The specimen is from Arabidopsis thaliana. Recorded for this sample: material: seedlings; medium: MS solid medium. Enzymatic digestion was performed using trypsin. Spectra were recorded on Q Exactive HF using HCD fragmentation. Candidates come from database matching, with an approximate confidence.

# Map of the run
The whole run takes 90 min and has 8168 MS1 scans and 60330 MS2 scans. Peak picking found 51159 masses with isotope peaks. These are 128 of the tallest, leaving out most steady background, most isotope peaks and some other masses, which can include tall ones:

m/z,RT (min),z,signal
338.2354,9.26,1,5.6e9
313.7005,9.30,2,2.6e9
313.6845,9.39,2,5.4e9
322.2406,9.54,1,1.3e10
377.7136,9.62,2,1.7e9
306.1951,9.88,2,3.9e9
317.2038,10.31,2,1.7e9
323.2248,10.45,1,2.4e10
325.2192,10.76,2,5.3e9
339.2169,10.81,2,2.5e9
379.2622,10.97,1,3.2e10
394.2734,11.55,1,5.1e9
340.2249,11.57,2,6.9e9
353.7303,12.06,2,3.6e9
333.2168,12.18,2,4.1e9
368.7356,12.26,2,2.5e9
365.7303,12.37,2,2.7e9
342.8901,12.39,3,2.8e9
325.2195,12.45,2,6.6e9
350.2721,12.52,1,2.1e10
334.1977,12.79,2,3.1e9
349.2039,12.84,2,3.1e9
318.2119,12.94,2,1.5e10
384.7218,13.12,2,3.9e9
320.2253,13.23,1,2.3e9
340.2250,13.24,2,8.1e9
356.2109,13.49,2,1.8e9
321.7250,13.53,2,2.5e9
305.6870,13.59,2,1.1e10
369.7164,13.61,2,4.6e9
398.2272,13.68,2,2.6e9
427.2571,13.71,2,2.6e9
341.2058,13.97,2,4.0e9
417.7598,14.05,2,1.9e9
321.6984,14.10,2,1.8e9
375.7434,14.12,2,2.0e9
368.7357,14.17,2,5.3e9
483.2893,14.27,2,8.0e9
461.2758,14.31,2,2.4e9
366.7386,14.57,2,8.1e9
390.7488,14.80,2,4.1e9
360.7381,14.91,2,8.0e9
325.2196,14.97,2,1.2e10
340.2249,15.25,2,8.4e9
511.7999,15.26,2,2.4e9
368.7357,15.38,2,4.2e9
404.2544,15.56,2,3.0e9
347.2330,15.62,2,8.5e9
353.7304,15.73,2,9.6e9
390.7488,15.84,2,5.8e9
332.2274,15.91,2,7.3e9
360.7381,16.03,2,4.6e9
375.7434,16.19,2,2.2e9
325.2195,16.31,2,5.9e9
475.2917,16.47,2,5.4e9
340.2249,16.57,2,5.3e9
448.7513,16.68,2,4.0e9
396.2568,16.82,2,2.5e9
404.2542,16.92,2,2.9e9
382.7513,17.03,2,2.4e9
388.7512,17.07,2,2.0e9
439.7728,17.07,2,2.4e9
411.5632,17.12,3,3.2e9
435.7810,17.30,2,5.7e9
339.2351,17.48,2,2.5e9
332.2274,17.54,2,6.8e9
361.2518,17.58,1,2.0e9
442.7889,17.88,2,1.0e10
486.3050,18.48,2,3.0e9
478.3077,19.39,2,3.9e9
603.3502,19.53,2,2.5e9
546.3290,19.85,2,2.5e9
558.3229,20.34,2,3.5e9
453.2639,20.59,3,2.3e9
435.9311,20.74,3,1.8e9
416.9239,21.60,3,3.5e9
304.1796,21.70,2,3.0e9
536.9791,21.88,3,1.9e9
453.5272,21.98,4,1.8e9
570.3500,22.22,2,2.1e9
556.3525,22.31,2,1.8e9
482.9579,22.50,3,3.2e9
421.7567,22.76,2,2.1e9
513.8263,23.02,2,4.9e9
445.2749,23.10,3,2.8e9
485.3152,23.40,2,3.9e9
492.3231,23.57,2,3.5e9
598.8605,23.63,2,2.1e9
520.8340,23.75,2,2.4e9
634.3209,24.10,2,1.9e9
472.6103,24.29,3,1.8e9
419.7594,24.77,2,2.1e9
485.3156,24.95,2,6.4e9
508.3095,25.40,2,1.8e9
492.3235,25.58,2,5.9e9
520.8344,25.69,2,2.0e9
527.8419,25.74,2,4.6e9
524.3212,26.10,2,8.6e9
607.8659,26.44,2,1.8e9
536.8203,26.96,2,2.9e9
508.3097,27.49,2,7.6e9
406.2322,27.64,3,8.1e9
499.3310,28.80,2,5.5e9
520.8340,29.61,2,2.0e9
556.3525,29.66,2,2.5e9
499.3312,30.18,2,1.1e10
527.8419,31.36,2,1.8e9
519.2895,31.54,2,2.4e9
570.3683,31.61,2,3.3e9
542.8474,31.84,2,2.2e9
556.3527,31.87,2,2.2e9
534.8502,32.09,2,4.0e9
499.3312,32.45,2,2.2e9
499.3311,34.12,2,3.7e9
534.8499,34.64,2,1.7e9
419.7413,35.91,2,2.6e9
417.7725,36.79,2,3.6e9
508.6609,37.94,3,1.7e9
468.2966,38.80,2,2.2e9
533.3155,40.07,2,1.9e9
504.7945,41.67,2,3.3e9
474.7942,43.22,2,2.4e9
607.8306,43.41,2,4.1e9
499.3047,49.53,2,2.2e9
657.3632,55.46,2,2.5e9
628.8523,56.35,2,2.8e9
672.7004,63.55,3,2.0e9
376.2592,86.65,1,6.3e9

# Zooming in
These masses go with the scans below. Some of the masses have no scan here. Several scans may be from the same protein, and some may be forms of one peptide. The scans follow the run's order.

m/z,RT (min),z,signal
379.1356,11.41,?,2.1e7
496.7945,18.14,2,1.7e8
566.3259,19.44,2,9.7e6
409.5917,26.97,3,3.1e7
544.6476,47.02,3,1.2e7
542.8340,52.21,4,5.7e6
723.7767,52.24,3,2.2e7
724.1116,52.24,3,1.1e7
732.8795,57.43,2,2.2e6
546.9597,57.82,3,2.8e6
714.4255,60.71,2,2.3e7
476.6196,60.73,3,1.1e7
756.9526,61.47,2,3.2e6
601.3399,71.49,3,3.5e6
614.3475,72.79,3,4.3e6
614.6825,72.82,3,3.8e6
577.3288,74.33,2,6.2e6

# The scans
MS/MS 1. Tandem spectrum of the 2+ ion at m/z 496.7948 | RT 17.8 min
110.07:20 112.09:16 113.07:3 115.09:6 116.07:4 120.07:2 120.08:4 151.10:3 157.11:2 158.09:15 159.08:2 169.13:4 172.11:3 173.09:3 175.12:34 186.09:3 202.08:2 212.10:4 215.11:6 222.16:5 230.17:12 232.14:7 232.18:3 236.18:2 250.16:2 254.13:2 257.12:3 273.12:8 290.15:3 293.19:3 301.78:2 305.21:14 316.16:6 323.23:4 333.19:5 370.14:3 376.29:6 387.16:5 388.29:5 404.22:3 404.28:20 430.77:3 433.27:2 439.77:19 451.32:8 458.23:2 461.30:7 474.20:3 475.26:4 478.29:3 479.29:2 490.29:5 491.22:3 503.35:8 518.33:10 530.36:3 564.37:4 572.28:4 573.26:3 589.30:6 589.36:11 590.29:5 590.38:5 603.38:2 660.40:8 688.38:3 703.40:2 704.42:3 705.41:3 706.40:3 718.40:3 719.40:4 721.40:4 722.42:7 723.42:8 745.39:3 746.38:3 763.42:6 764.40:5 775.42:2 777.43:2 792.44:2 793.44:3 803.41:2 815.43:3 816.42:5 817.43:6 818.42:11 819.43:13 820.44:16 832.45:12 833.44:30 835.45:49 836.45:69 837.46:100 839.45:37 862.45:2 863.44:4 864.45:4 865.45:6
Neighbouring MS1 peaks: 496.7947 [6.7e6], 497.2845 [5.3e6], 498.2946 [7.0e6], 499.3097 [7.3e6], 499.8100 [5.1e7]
Match: [+304.2071]-VNAATGR [85%]
Fragment assignments: 112.09 -> Imm-R-NH3 | 157.11 -> y1-H2O | 158.09 -> y1-NH3 | 175.12 -> y1 | 215.11 -> y2-NH3 | 232.14 -> y2 | 305.21 -> whole tag | 316.16 -> y3-NH3 | 333.19 -> y3 | 376.29 -> a1 | 404.22 -> y4 | 404.28 -> b1 | 458.23 -> y5-NH3 | 475.26 -> y5 | 518.33 -> b2 | 572.28 -> y6-NH3 | 589.30 -> y6 | 589.36 -> b3 | 660.40 -> b4

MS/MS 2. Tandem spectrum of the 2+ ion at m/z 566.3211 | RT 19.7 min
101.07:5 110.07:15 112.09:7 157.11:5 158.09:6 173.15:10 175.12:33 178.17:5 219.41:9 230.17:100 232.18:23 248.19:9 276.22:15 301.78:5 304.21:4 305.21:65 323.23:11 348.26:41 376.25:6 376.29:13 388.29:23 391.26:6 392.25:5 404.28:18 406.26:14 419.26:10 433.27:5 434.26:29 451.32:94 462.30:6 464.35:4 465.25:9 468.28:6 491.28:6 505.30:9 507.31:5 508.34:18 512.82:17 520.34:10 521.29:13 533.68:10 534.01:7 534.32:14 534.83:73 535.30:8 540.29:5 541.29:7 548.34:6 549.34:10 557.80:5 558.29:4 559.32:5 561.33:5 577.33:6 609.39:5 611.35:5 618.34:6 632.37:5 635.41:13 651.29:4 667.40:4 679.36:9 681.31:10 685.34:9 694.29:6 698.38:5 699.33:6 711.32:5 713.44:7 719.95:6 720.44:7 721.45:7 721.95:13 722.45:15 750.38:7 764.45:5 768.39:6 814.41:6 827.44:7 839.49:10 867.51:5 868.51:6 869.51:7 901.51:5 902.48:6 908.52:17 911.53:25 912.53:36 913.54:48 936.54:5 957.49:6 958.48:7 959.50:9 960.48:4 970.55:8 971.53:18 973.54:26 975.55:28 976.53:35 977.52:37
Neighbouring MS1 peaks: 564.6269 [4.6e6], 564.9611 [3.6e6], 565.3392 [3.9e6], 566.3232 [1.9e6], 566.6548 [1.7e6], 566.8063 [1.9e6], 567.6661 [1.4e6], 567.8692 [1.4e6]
Match: no reliable match

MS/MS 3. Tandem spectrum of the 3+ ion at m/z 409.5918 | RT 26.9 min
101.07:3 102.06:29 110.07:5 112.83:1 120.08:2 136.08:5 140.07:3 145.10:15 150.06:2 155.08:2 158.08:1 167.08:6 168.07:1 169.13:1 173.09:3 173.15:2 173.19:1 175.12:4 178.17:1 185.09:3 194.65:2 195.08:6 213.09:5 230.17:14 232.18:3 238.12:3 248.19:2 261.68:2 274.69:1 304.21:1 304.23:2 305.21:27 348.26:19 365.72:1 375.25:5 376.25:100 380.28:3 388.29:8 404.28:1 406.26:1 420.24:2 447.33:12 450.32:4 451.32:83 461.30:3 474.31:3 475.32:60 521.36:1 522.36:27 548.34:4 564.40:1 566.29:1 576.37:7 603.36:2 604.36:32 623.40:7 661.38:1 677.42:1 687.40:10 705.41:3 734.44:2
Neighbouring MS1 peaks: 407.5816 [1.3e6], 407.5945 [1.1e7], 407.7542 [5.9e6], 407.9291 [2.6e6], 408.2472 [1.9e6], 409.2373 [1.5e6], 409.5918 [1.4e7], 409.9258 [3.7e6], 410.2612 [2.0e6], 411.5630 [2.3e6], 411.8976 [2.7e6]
Match: not identified

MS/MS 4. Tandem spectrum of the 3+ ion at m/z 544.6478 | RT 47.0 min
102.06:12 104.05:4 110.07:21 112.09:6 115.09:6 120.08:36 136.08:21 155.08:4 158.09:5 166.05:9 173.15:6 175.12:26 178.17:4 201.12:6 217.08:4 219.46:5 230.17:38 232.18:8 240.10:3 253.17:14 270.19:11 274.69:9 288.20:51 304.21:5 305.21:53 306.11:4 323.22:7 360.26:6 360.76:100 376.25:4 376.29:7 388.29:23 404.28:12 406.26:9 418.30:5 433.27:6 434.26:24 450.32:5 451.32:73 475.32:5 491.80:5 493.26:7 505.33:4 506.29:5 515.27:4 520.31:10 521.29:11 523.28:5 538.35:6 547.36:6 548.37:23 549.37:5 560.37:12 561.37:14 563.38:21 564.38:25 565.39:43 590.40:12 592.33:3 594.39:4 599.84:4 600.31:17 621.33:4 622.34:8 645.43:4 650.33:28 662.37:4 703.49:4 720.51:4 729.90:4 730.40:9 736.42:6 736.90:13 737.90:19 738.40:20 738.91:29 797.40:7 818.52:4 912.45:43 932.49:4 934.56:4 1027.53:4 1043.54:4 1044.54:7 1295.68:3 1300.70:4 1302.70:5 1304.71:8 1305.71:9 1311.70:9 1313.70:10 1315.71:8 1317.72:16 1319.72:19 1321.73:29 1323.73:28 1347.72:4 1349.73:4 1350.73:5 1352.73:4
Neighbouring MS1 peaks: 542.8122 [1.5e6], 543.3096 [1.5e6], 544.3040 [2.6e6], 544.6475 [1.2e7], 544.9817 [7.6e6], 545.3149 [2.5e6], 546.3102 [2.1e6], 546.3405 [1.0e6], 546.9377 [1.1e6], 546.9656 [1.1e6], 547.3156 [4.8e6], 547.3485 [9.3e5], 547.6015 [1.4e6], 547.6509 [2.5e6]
Match: [+304.2071]-ESEFDLRK[+304.2071] [99%]
Fragment assignments: 102.06 -> Imm-E | 112.09 -> Imm-R-NH3 | 120.08 -> Imm-F | 304.21 -> y2++ | 305.21 -> whole tag | 360.76 -> y3++ | 406.26 -> a1 | 434.26 -> b1 | 451.32 -> y1 | 491.80 -> y5++ | 521.29 -> b2 | 590.40 -> y2-NH3 | 599.84 -> y7++ | 622.34 -> a3 | 650.33 -> b3 | 720.51 -> y3 | 797.40 -> b4

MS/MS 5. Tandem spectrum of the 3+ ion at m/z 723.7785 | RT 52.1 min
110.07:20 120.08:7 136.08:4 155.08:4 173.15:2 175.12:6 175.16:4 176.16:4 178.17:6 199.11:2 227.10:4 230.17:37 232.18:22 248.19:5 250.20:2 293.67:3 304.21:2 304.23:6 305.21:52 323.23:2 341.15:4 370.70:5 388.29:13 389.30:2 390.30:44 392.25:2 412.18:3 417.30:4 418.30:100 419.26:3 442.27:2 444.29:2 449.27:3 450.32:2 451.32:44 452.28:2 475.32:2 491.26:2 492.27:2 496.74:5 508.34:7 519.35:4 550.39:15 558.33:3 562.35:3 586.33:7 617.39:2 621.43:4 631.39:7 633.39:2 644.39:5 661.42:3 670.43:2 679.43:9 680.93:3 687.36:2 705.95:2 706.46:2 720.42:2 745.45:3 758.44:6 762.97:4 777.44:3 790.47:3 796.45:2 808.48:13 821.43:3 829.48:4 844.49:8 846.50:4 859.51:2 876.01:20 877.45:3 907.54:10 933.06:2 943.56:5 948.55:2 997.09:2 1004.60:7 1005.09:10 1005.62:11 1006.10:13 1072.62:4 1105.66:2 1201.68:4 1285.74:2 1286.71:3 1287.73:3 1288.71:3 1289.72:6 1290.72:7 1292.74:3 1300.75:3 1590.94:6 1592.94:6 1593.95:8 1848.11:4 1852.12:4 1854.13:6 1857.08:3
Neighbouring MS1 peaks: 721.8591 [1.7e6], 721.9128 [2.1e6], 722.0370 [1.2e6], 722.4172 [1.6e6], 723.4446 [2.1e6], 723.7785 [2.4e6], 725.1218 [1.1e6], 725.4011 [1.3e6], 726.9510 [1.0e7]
Match: [+304.2071]-LPENAK[+304.2071]VEEVK[+304.2071] via the M+1 peak [99%]
Fragment assignments: 199.11 -> internal PE-CO | 227.10 -> internal PE | 305.21 -> whole tag | 341.15 -> internal PEN | 390.30 -> a1 | 412.18 -> internal PENA | 418.30 -> b1 | 451.32 -> y1 | 550.39 -> y2 | 631.39 -> b6++ | 644.39 -> b3 | 661.42 -> y3-H2O | 670.43 -> y6++ | 679.43 -> y3 | 680.93 -> b7++ | 705.95 -> y7++ | 745.45 -> b8++ | 758.44 -> b4 | 762.97 -> y8++ | 790.47 -> y4-H2O | 808.48 -> y4 | 829.48 -> b5 | 844.49 -> internal PENAK[+304.2071] | 859.51 -> b10++ | 876.01 -> y10++ | 907.54 -> y5 | 943.56 -> internal PENAK[+304.2071]V

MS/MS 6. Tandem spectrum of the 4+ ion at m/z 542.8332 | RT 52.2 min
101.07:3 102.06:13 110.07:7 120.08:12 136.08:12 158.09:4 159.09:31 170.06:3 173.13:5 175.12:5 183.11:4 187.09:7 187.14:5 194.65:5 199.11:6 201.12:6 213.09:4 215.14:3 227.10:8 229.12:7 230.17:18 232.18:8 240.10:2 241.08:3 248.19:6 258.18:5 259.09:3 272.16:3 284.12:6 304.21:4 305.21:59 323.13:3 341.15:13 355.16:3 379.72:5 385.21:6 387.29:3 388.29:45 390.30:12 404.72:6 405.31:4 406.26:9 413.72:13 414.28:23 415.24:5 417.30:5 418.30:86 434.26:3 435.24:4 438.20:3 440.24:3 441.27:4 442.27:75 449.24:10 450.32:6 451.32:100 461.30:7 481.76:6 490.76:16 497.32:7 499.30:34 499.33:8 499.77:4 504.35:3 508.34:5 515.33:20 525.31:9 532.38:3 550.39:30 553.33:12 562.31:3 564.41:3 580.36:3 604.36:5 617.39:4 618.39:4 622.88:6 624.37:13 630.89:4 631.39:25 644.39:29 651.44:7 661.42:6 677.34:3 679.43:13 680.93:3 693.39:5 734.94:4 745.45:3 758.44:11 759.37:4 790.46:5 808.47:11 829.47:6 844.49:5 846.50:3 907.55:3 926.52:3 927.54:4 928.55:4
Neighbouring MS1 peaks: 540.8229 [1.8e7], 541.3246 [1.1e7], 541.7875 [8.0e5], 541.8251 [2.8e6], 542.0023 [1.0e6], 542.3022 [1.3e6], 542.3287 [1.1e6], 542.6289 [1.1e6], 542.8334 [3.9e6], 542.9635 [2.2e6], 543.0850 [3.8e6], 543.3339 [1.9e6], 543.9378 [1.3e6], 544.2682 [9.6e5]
Match: [+304.2071]-LPENAK[+304.2071]VEEVK[+304.2071] [99%]
Fragment assignments: 102.06 -> Imm-E | 305.21 -> whole tag | 323.13 -> internal PEN-H2O | 341.15 -> internal PEN | 390.30 -> a1 | 418.30 -> b1 | 451.32 -> y1 | 532.38 -> y2-H2O | 550.39 -> y2 | 618.39 -> internal NAK[+304.2071] | 622.88 -> b6-NH3++ | 631.39 -> b6++ | 644.39 -> b3 | 661.42 -> y3-H2O | 679.43 -> y3 | 680.93 -> b7++ | 745.45 -> b8++ | 758.44 -> b4 | 790.46 -> y4-H2O | 808.47 -> y4 | 829.47 -> b5 | 844.49 -> internal PENAK[+304.2071] | 907.55 -> y5

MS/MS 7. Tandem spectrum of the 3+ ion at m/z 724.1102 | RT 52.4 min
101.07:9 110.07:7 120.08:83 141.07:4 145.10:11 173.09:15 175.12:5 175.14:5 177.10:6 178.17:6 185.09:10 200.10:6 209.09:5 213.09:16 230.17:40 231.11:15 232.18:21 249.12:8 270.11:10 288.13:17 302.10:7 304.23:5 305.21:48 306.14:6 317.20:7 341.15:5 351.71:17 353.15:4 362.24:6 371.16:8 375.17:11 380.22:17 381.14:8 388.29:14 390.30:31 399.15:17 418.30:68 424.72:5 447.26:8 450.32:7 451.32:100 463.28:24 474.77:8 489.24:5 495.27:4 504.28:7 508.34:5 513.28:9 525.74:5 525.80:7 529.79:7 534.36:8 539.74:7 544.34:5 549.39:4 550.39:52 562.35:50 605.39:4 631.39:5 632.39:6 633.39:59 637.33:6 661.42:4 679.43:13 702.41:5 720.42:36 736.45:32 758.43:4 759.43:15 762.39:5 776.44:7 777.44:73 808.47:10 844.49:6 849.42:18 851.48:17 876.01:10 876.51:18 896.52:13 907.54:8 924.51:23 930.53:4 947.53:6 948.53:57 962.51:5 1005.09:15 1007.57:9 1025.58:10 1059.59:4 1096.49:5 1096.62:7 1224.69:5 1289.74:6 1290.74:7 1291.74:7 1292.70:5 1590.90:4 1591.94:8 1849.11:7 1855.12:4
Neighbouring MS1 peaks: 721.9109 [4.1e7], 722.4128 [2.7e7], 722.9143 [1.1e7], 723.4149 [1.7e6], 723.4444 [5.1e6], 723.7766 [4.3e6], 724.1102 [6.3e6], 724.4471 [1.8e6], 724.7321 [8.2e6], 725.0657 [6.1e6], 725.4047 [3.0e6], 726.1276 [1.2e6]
Match: [+304.2071]-LPENAK[+304.2071]VEEVK[+304.2071] via the M+2 peak [98%]
Fragment assignments: 305.21 -> whole tag | 341.15 -> internal PEN | 390.30 -> a1 | 418.30 -> b1 | 451.32 -> y1 | 550.39 -> y2 | 631.39 -> b6++ | 661.42 -> y3-H2O | 679.43 -> y3 | 758.43 -> b4 | 759.43 -> b4 isotope | 808.47 -> y4 | 844.49 -> internal PENAK[+304.2071] | 876.01 -> y10++ | 876.51 -> y10++ isotope | 907.54 -> y5

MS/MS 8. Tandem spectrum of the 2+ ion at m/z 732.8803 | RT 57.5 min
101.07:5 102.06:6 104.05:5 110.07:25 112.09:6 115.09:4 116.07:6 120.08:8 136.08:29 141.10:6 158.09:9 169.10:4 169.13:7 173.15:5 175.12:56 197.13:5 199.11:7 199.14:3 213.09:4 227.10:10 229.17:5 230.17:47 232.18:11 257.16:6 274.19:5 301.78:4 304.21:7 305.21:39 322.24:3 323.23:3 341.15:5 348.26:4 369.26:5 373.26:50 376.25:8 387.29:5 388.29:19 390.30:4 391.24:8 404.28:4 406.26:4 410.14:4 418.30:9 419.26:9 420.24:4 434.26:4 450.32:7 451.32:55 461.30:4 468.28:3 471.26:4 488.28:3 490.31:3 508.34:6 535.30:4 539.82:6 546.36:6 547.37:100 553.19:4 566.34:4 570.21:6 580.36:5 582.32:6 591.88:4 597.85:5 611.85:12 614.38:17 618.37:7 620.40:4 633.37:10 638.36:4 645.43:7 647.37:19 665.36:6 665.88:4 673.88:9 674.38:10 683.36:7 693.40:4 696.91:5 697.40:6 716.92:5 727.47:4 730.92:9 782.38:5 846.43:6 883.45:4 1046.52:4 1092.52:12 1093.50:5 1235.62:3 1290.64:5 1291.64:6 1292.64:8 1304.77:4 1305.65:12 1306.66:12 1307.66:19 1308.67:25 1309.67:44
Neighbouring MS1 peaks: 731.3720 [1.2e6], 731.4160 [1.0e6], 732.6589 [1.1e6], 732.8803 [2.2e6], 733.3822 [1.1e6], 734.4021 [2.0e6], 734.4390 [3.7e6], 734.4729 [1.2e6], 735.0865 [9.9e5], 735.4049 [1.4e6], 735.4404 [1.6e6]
Match: [+304.2071]-NYTYMDVVR [99%]
Fragment assignments: 104.05 -> Imm-M | 112.09 -> Imm-R-NH3 | 136.08 -> Imm-Y | 158.09 -> y1-NH3 | 175.12 -> y1 | 257.16 -> y2-NH3 | 274.19 -> y2 | 305.21 -> whole tag | 373.26 -> y3 | 410.14 -> internal YMD | 419.26 -> b1 | 471.26 -> y4-NH3 | 488.28 -> y4 | 582.32 -> b2 | 665.36 -> b3-H2O | 683.36 -> b3 | 782.38 -> y6 | 846.43 -> b4 | 883.45 -> y7 | 1046.52 -> y8 | 1092.52 -> b6 | 1290.64 -> b8 | 1291.64 -> b8 isotope | 1292.64 -> b8 2nd isotope

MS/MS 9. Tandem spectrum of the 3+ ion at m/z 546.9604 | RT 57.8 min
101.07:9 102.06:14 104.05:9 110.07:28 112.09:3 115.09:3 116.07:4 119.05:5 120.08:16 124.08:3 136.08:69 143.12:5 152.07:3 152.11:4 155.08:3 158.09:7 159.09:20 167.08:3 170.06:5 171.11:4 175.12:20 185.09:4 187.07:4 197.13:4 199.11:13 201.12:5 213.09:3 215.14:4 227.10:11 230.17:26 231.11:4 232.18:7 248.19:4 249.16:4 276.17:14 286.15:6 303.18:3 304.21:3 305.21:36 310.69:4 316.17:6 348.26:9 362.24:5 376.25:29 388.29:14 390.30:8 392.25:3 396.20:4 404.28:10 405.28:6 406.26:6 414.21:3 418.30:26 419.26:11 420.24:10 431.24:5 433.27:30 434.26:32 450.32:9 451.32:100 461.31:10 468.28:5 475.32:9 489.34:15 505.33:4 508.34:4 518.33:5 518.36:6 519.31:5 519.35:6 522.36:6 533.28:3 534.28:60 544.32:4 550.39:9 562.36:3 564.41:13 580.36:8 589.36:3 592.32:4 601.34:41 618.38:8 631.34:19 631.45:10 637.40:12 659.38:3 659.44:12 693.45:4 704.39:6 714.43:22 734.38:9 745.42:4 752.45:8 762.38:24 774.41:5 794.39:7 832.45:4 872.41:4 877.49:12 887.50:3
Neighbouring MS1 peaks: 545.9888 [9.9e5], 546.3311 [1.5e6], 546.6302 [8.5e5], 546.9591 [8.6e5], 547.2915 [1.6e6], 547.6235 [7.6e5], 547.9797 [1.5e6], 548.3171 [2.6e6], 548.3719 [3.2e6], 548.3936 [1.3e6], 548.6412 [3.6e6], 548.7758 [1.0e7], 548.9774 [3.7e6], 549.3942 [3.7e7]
Match: [+304.2071]-NDPMYLGLQQR [99%]
Fragment assignments: 101.07 -> Imm-Q | 104.05 -> Imm-M | 112.09 -> Imm-R-NH3 | 136.08 -> Imm-Y | 158.09 -> y1-NH3 | 175.12 -> y1 | 286.15 -> y2-NH3 | 303.18 -> y2 | 305.21 -> whole tag | 414.21 -> y3-NH3 | 419.26 -> b1 | 431.24 -> y3 | 534.28 -> b2 | 544.32 -> y4 | 601.34 -> y5 | 631.34 -> b3 | 714.43 -> y6 | 734.38 -> a4 | 762.38 -> b4 | 877.49 -> y7

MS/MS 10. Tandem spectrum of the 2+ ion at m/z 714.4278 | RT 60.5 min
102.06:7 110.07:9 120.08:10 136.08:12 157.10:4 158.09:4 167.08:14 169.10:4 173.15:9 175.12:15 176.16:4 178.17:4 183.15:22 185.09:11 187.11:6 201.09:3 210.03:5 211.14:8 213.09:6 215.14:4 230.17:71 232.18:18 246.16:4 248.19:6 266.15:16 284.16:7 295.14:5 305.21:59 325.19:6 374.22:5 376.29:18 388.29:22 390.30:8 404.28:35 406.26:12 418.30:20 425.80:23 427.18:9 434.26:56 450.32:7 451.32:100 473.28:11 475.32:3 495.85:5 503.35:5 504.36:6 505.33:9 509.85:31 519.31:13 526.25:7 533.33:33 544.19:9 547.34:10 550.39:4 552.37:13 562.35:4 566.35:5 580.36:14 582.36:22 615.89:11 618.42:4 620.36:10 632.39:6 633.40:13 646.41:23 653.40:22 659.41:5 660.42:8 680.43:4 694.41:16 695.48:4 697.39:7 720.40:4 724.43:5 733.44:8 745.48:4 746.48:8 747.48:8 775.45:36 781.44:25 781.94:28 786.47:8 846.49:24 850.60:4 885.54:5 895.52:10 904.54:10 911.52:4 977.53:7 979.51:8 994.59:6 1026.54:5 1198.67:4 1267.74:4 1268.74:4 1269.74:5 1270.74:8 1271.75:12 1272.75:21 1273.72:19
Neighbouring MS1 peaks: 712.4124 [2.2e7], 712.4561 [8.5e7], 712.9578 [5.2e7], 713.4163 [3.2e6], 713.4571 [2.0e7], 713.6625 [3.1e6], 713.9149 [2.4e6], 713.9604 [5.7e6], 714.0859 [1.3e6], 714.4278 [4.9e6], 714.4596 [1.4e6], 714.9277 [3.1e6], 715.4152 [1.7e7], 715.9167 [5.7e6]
Match: [+304.2071]-EVLEAMK[+304.2071] [99%]
Fragment assignments: 102.06 -> Imm-E | 305.21 -> whole tag | 406.26 -> a1 | 434.26 -> b1 | 451.32 -> y1 | 505.33 -> a2 | 533.33 -> b2 | 582.36 -> y2 | 618.42 -> a3 | 646.41 -> b3 | 653.40 -> y3 | 775.45 -> b4 | 846.49 -> b5 | 895.52 -> y5 | 977.53 -> b6 | 994.59 -> y6
Likely also present: [+304.2071]-VDTLMDK[+304.2071]/2 at m/z 715.41, with 519.31 -> b2 | 566.35 -> y2 | 620.36 -> b3 | 697.39 -> y3 | 733.44 -> b4 | 911.52 -> y5 | 979.51 -> b6 | 1026.54 -> y6

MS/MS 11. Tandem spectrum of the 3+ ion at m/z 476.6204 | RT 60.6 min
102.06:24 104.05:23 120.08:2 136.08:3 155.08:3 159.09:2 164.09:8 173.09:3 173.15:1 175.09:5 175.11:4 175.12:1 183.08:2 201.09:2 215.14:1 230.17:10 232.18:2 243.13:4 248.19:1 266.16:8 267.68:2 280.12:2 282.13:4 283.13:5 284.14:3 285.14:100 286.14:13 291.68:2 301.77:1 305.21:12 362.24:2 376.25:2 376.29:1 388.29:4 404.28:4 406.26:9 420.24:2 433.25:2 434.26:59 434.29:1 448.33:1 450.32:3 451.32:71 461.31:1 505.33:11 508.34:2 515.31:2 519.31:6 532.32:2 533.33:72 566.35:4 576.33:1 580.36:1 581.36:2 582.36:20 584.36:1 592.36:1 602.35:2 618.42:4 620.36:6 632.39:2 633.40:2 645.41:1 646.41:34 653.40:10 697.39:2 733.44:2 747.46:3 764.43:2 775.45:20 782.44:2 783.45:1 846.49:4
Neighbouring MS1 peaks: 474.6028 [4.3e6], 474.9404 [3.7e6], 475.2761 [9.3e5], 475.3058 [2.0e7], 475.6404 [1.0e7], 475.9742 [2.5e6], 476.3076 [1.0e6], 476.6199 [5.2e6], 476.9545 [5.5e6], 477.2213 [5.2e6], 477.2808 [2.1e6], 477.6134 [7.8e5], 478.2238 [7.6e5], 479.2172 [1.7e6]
Same neutral mass as scan 10, in a different charge state and at about the same time. The peaks in common include that scan's b1, b2, b3, b4, b5, y1, y2 and y3.
Match: [+304.2071]-EVLEAMK[+304.2071] [99%]
Fragment assignments: 102.06 -> Imm-E | 104.05 -> Imm-M | 173.09 -> internal EA-CO | 183.08 -> internal EA-H2O | 201.09 -> internal EA | 215.14 -> internal LE-CO | 243.13 -> internal LE | 291.68 -> y2++ | 305.21 -> whole tag | 406.26 -> a1 | 434.26 -> b1 | 451.32 -> y1 | 505.33 -> a2 | 515.31 -> b2-H2O | 533.33 -> b2 | 582.36 -> y2 | 618.42 -> a3 | 646.41 -> b3 | 653.40 -> y3 | 747.46 -> a4 | 764.43 -> y4-H2O | 775.45 -> b4 | 782.44 -> y4 | 846.49 -> b5

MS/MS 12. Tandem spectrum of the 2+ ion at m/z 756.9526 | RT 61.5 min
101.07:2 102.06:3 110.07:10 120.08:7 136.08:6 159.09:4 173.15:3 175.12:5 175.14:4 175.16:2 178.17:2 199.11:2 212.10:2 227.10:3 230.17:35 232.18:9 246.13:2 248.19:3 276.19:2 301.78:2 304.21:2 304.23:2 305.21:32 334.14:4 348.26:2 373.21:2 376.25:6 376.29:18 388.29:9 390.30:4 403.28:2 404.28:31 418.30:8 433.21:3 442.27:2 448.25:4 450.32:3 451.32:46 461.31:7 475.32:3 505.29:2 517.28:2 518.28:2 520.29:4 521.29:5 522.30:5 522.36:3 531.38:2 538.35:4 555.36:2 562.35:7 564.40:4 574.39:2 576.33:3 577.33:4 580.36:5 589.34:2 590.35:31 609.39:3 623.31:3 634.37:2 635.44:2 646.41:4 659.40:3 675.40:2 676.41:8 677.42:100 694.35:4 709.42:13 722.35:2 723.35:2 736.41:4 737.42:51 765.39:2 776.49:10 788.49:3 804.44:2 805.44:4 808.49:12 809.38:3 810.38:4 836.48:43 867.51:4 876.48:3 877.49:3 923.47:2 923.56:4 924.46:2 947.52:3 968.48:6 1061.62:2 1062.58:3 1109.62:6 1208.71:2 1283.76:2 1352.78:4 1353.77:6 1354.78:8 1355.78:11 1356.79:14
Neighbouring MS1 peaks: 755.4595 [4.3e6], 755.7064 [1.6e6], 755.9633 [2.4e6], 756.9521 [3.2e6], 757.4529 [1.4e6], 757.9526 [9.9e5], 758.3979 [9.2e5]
Match: [+304.2071]-VGEFVPEK[+304.2071] [99%]
Fragment assignments: 102.06 -> Imm-E | 120.08 -> Imm-F | 199.11 -> internal PE-CO | 227.10 -> internal PE | 305.21 -> whole tag | 334.14 -> internal GEF | 376.29 -> a1 | 404.28 -> b1 | 433.21 -> internal GEFV | 451.32 -> y1 | 461.31 -> b2 | 562.35 -> a3 | 580.36 -> y2 | 590.35 -> b3 | 659.40 -> y3-H2O | 677.42 -> y3 | 709.42 -> a4 | 737.42 -> b4 | 776.49 -> y4 | 808.49 -> a5 | 836.48 -> b5 | 1062.58 -> b7 | 1109.62 -> y7
Likely also present: [+304.2071]-AEAVEAALK[+304.2071]/2 at m/z 755.46, with 564.40 -> y2 | 576.33 -> b3 | 635.44 -> y3 | 675.40 -> b4 | 804.44 -> b5

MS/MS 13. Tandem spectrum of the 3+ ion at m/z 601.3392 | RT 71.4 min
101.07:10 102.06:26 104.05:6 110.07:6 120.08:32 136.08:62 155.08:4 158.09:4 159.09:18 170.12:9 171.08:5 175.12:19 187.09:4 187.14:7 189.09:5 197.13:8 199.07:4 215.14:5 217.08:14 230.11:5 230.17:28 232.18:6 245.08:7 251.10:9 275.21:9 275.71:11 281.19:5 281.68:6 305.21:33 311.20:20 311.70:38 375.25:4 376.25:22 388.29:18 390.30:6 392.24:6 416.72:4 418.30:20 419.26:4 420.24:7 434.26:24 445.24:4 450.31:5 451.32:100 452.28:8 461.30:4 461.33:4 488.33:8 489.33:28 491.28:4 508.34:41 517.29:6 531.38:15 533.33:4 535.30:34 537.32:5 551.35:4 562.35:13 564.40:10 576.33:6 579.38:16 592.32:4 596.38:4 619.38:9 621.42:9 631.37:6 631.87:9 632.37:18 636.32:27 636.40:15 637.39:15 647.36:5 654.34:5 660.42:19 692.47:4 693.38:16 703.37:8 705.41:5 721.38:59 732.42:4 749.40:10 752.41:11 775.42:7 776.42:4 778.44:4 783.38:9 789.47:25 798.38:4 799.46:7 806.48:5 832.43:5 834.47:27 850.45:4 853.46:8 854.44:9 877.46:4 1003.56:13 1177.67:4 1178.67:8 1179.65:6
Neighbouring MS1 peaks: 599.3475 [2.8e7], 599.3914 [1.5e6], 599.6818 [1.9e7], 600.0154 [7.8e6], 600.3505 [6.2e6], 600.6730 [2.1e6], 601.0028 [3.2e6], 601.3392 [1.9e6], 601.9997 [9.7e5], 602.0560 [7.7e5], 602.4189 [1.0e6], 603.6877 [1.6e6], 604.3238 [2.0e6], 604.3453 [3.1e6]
Match: [+304.2071]-LLEEVDYGQK[+304.2071] [90%]
Fragment assignments: 101.07 -> Imm-Q | 102.06 -> Imm-E | 136.08 -> Imm-Y | 281.68 -> y2-NH3++ | 305.21 -> whole tag | 390.30 -> a1 | 418.30 -> b1 | 451.32 -> y1 | 531.38 -> b2 | 562.35 -> y2-NH3 | 579.38 -> y2 | 619.38 -> y3-NH3 | 636.40 -> y3 | 660.42 -> b3 | 789.47 -> b4 | 799.46 -> y4 | 1003.56 -> b6

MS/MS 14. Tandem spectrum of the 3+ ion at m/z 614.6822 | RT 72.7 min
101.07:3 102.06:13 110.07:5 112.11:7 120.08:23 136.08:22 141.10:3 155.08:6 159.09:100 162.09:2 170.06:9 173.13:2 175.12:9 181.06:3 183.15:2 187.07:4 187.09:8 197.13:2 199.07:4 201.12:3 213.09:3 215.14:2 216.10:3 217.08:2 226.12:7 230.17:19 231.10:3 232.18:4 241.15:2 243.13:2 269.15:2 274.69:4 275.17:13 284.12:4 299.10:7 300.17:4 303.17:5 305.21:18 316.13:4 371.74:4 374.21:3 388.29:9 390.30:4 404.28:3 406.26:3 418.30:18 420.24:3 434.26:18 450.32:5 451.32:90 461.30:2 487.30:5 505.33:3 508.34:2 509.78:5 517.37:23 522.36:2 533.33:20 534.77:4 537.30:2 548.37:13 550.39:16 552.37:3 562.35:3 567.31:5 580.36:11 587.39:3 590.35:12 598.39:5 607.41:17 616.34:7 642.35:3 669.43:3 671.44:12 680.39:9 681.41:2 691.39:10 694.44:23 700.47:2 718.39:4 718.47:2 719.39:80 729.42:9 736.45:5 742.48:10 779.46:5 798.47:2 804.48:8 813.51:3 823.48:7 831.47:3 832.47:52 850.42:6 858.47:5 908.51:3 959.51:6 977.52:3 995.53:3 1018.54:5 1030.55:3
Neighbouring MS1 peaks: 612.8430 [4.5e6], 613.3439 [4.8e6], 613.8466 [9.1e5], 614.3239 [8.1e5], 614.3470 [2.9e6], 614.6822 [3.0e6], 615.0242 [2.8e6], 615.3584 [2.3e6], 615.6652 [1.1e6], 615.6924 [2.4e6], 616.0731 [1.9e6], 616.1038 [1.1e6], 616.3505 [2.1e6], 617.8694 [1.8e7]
Match: [+304.2071]-EVGELWESGVK[+304.2071] via the M+1 peak [99%]
Fragment assignments: 102.06 -> Imm-E | 159.09 -> Imm-W | 187.07 -> internal GE | 199.07 -> internal ES-H2O | 215.14 -> internal EL-CO | 217.08 -> internal ES | 243.13 -> internal EL | 300.17 -> internal LW | 305.21 -> whole tag | 316.13 -> internal WE | 406.26 -> a1 | 434.26 -> b1 | 451.32 -> y1 | 505.33 -> a2 | 533.33 -> b2 | 550.39 -> y2 | 562.35 -> a3 | 590.35 -> b3 | 607.41 -> y3 | 691.39 -> a4 | 694.44 -> y4 | 719.39 -> b4 | 804.48 -> a5 | 823.48 -> y5 | 832.47 -> b5

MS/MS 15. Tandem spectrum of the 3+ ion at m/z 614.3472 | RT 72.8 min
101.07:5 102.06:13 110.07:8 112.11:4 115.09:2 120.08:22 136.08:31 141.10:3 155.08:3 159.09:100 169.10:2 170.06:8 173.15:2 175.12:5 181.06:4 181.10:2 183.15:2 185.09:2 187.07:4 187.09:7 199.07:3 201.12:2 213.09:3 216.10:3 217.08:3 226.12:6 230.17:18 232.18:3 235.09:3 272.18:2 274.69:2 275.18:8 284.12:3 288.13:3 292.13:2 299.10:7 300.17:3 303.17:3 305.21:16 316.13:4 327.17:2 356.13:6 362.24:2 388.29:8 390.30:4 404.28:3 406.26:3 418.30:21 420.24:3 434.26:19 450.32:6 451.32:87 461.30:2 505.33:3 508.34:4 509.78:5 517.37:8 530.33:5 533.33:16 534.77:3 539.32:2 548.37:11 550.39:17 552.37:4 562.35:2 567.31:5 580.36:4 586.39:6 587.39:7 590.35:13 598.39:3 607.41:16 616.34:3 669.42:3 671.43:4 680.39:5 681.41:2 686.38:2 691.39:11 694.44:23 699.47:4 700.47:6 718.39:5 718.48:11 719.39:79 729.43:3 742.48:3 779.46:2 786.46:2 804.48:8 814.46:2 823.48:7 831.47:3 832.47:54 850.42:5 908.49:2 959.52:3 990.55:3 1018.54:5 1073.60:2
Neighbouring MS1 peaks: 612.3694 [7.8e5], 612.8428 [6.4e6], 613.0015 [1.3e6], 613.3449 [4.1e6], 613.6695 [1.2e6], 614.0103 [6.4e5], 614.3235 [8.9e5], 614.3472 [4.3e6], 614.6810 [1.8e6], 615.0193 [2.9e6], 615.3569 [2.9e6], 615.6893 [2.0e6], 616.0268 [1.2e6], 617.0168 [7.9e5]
Match: [+304.2071]-EVGELWESGVK[+304.2071] [99%]
Fragment assignments: 102.06 -> Imm-E | 159.09 -> Imm-W | 187.07 -> internal GE | 199.07 -> internal ES-H2O | 217.08 -> internal ES | 272.18 -> internal LW-CO | 288.13 -> internal WE-CO | 300.17 -> internal LW | 305.21 -> whole tag | 316.13 -> internal WE | 406.26 -> a1 | 434.26 -> b1 | 451.32 -> y1 | 505.33 -> a2 | 533.33 -> b2 | 550.39 -> y2 | 562.35 -> a3 | 590.35 -> b3 | 607.41 -> y3 | 691.39 -> a4 | 694.44 -> y4 | 719.39 -> b4 | 804.48 -> a5 | 814.46 -> b5-H2O | 823.48 -> y5 | 832.47 -> b5
Likely also present: [+304.2071]-IVPGAAATEIELAQR/3 at m/z 615.02, with 175.12 -> y1 | 517.37 -> b2 | 616.34 -> y5 | 729.43 -> y6 | 742.48 -> b5 | 959.52 -> y8

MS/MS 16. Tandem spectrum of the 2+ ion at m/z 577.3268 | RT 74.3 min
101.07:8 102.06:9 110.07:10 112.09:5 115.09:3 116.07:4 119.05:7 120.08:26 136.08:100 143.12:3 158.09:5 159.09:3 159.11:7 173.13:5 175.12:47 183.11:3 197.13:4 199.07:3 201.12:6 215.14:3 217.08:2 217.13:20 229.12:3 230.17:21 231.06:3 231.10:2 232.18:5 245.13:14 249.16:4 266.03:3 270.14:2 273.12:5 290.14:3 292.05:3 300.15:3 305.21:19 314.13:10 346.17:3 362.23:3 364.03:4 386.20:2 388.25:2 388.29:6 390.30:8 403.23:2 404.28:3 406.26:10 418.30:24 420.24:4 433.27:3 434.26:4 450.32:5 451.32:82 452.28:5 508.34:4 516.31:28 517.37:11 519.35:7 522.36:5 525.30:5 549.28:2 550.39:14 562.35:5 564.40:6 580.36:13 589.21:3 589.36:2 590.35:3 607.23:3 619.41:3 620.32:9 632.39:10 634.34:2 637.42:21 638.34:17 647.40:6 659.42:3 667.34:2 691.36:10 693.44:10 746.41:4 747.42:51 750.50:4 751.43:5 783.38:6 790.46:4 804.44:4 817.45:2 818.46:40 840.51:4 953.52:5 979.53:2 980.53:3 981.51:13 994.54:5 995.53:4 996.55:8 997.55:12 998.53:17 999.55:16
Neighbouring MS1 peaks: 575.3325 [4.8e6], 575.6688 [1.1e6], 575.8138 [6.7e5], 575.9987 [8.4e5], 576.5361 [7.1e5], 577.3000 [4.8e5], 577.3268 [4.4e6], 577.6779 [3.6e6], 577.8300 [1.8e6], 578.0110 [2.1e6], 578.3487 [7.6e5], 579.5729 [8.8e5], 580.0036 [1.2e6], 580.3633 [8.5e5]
Match: [+304.2071]-FADLLDR [65%]
Fragment assignments: 112.09 -> Imm-R-NH3 | 120.08 -> Imm-F | 158.09 -> y1-NH3 | 175.12 -> y1 | 273.12 -> y2-NH3 | 290.14 -> y2 | 305.21 -> whole tag | 386.20 -> y3-NH3 | 403.23 -> y3 | 452.28 -> b1 | 516.31 -> y4 | 638.34 -> b3 | 751.43 -> b4

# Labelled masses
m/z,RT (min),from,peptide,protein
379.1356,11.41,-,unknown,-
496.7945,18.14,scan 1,[+304.2071]-VNAATGR,At4g36390
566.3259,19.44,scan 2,unknown,-
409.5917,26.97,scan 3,unknown,-
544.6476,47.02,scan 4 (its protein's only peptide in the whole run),[+304.2071]-ESEFDLRK[+304.2071],CPLS1 (rests on one peptide)
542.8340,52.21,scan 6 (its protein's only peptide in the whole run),[+304.2071]-LPENAK[+304.2071]VEEVK[+304.2071],HSP17.4A (rests on one peptide)
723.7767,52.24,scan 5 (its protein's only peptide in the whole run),[+304.2071]-LPENAK[+304.2071]VEEVK[+304.2071] via the M+1 peak,HSP17.4A (rests on one peptide)
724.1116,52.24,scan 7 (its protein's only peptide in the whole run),[+304.2071]-LPENAK[+304.2071]VEEVK[+304.2071] via the M+2 peak,HSP17.4A (rests on one peptide)
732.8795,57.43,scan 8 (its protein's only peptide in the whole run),[+304.2071]-NYTYMDVVR,AAP1 (rests on one peptide)
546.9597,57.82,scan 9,[+304.2071]-NDPMYLGLQQR,NAD-ME1
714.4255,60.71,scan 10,[+304.2071]-EVLEAMK[+304.2071],NAD-ME1
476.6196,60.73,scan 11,[+304.2071]-EVLEAMK[+304.2071],NAD-ME1
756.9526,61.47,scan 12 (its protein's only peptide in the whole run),[+304.2071]-VGEFVPEK[+304.2071],PP2A1 (rests on one peptide)
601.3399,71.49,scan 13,[+304.2071]-LLEEVDYGQK[+304.2071],At4g36390
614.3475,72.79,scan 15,[+304.2071]-EVGELWESGVK[+304.2071],At4g36390
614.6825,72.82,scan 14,[+304.2071]-EVGELWESGVK[+304.2071] via the M+1 peak,At4g36390
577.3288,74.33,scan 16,[+304.2071]-FADLLDR (uncertain),"At4g36390 (or a close relative), if the peptide is right"

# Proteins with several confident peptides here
- Scans 1, 13, 14 and 15: 3 peptides of CDK5RAP1-like protein (At4g36390, Q8H0V1). These scans cover residues 201-207, 252-261 and 323-333 of its 640 residues. Scan 16 may belong here too.
- Scans 9, 10 and 11: 2 peptides of NAD-dependent malic enzyme 1, mitochondrial (NAD-ME1, Q9SIU0). These scans cover residues 245-255 and 444-450 of its 623 residues.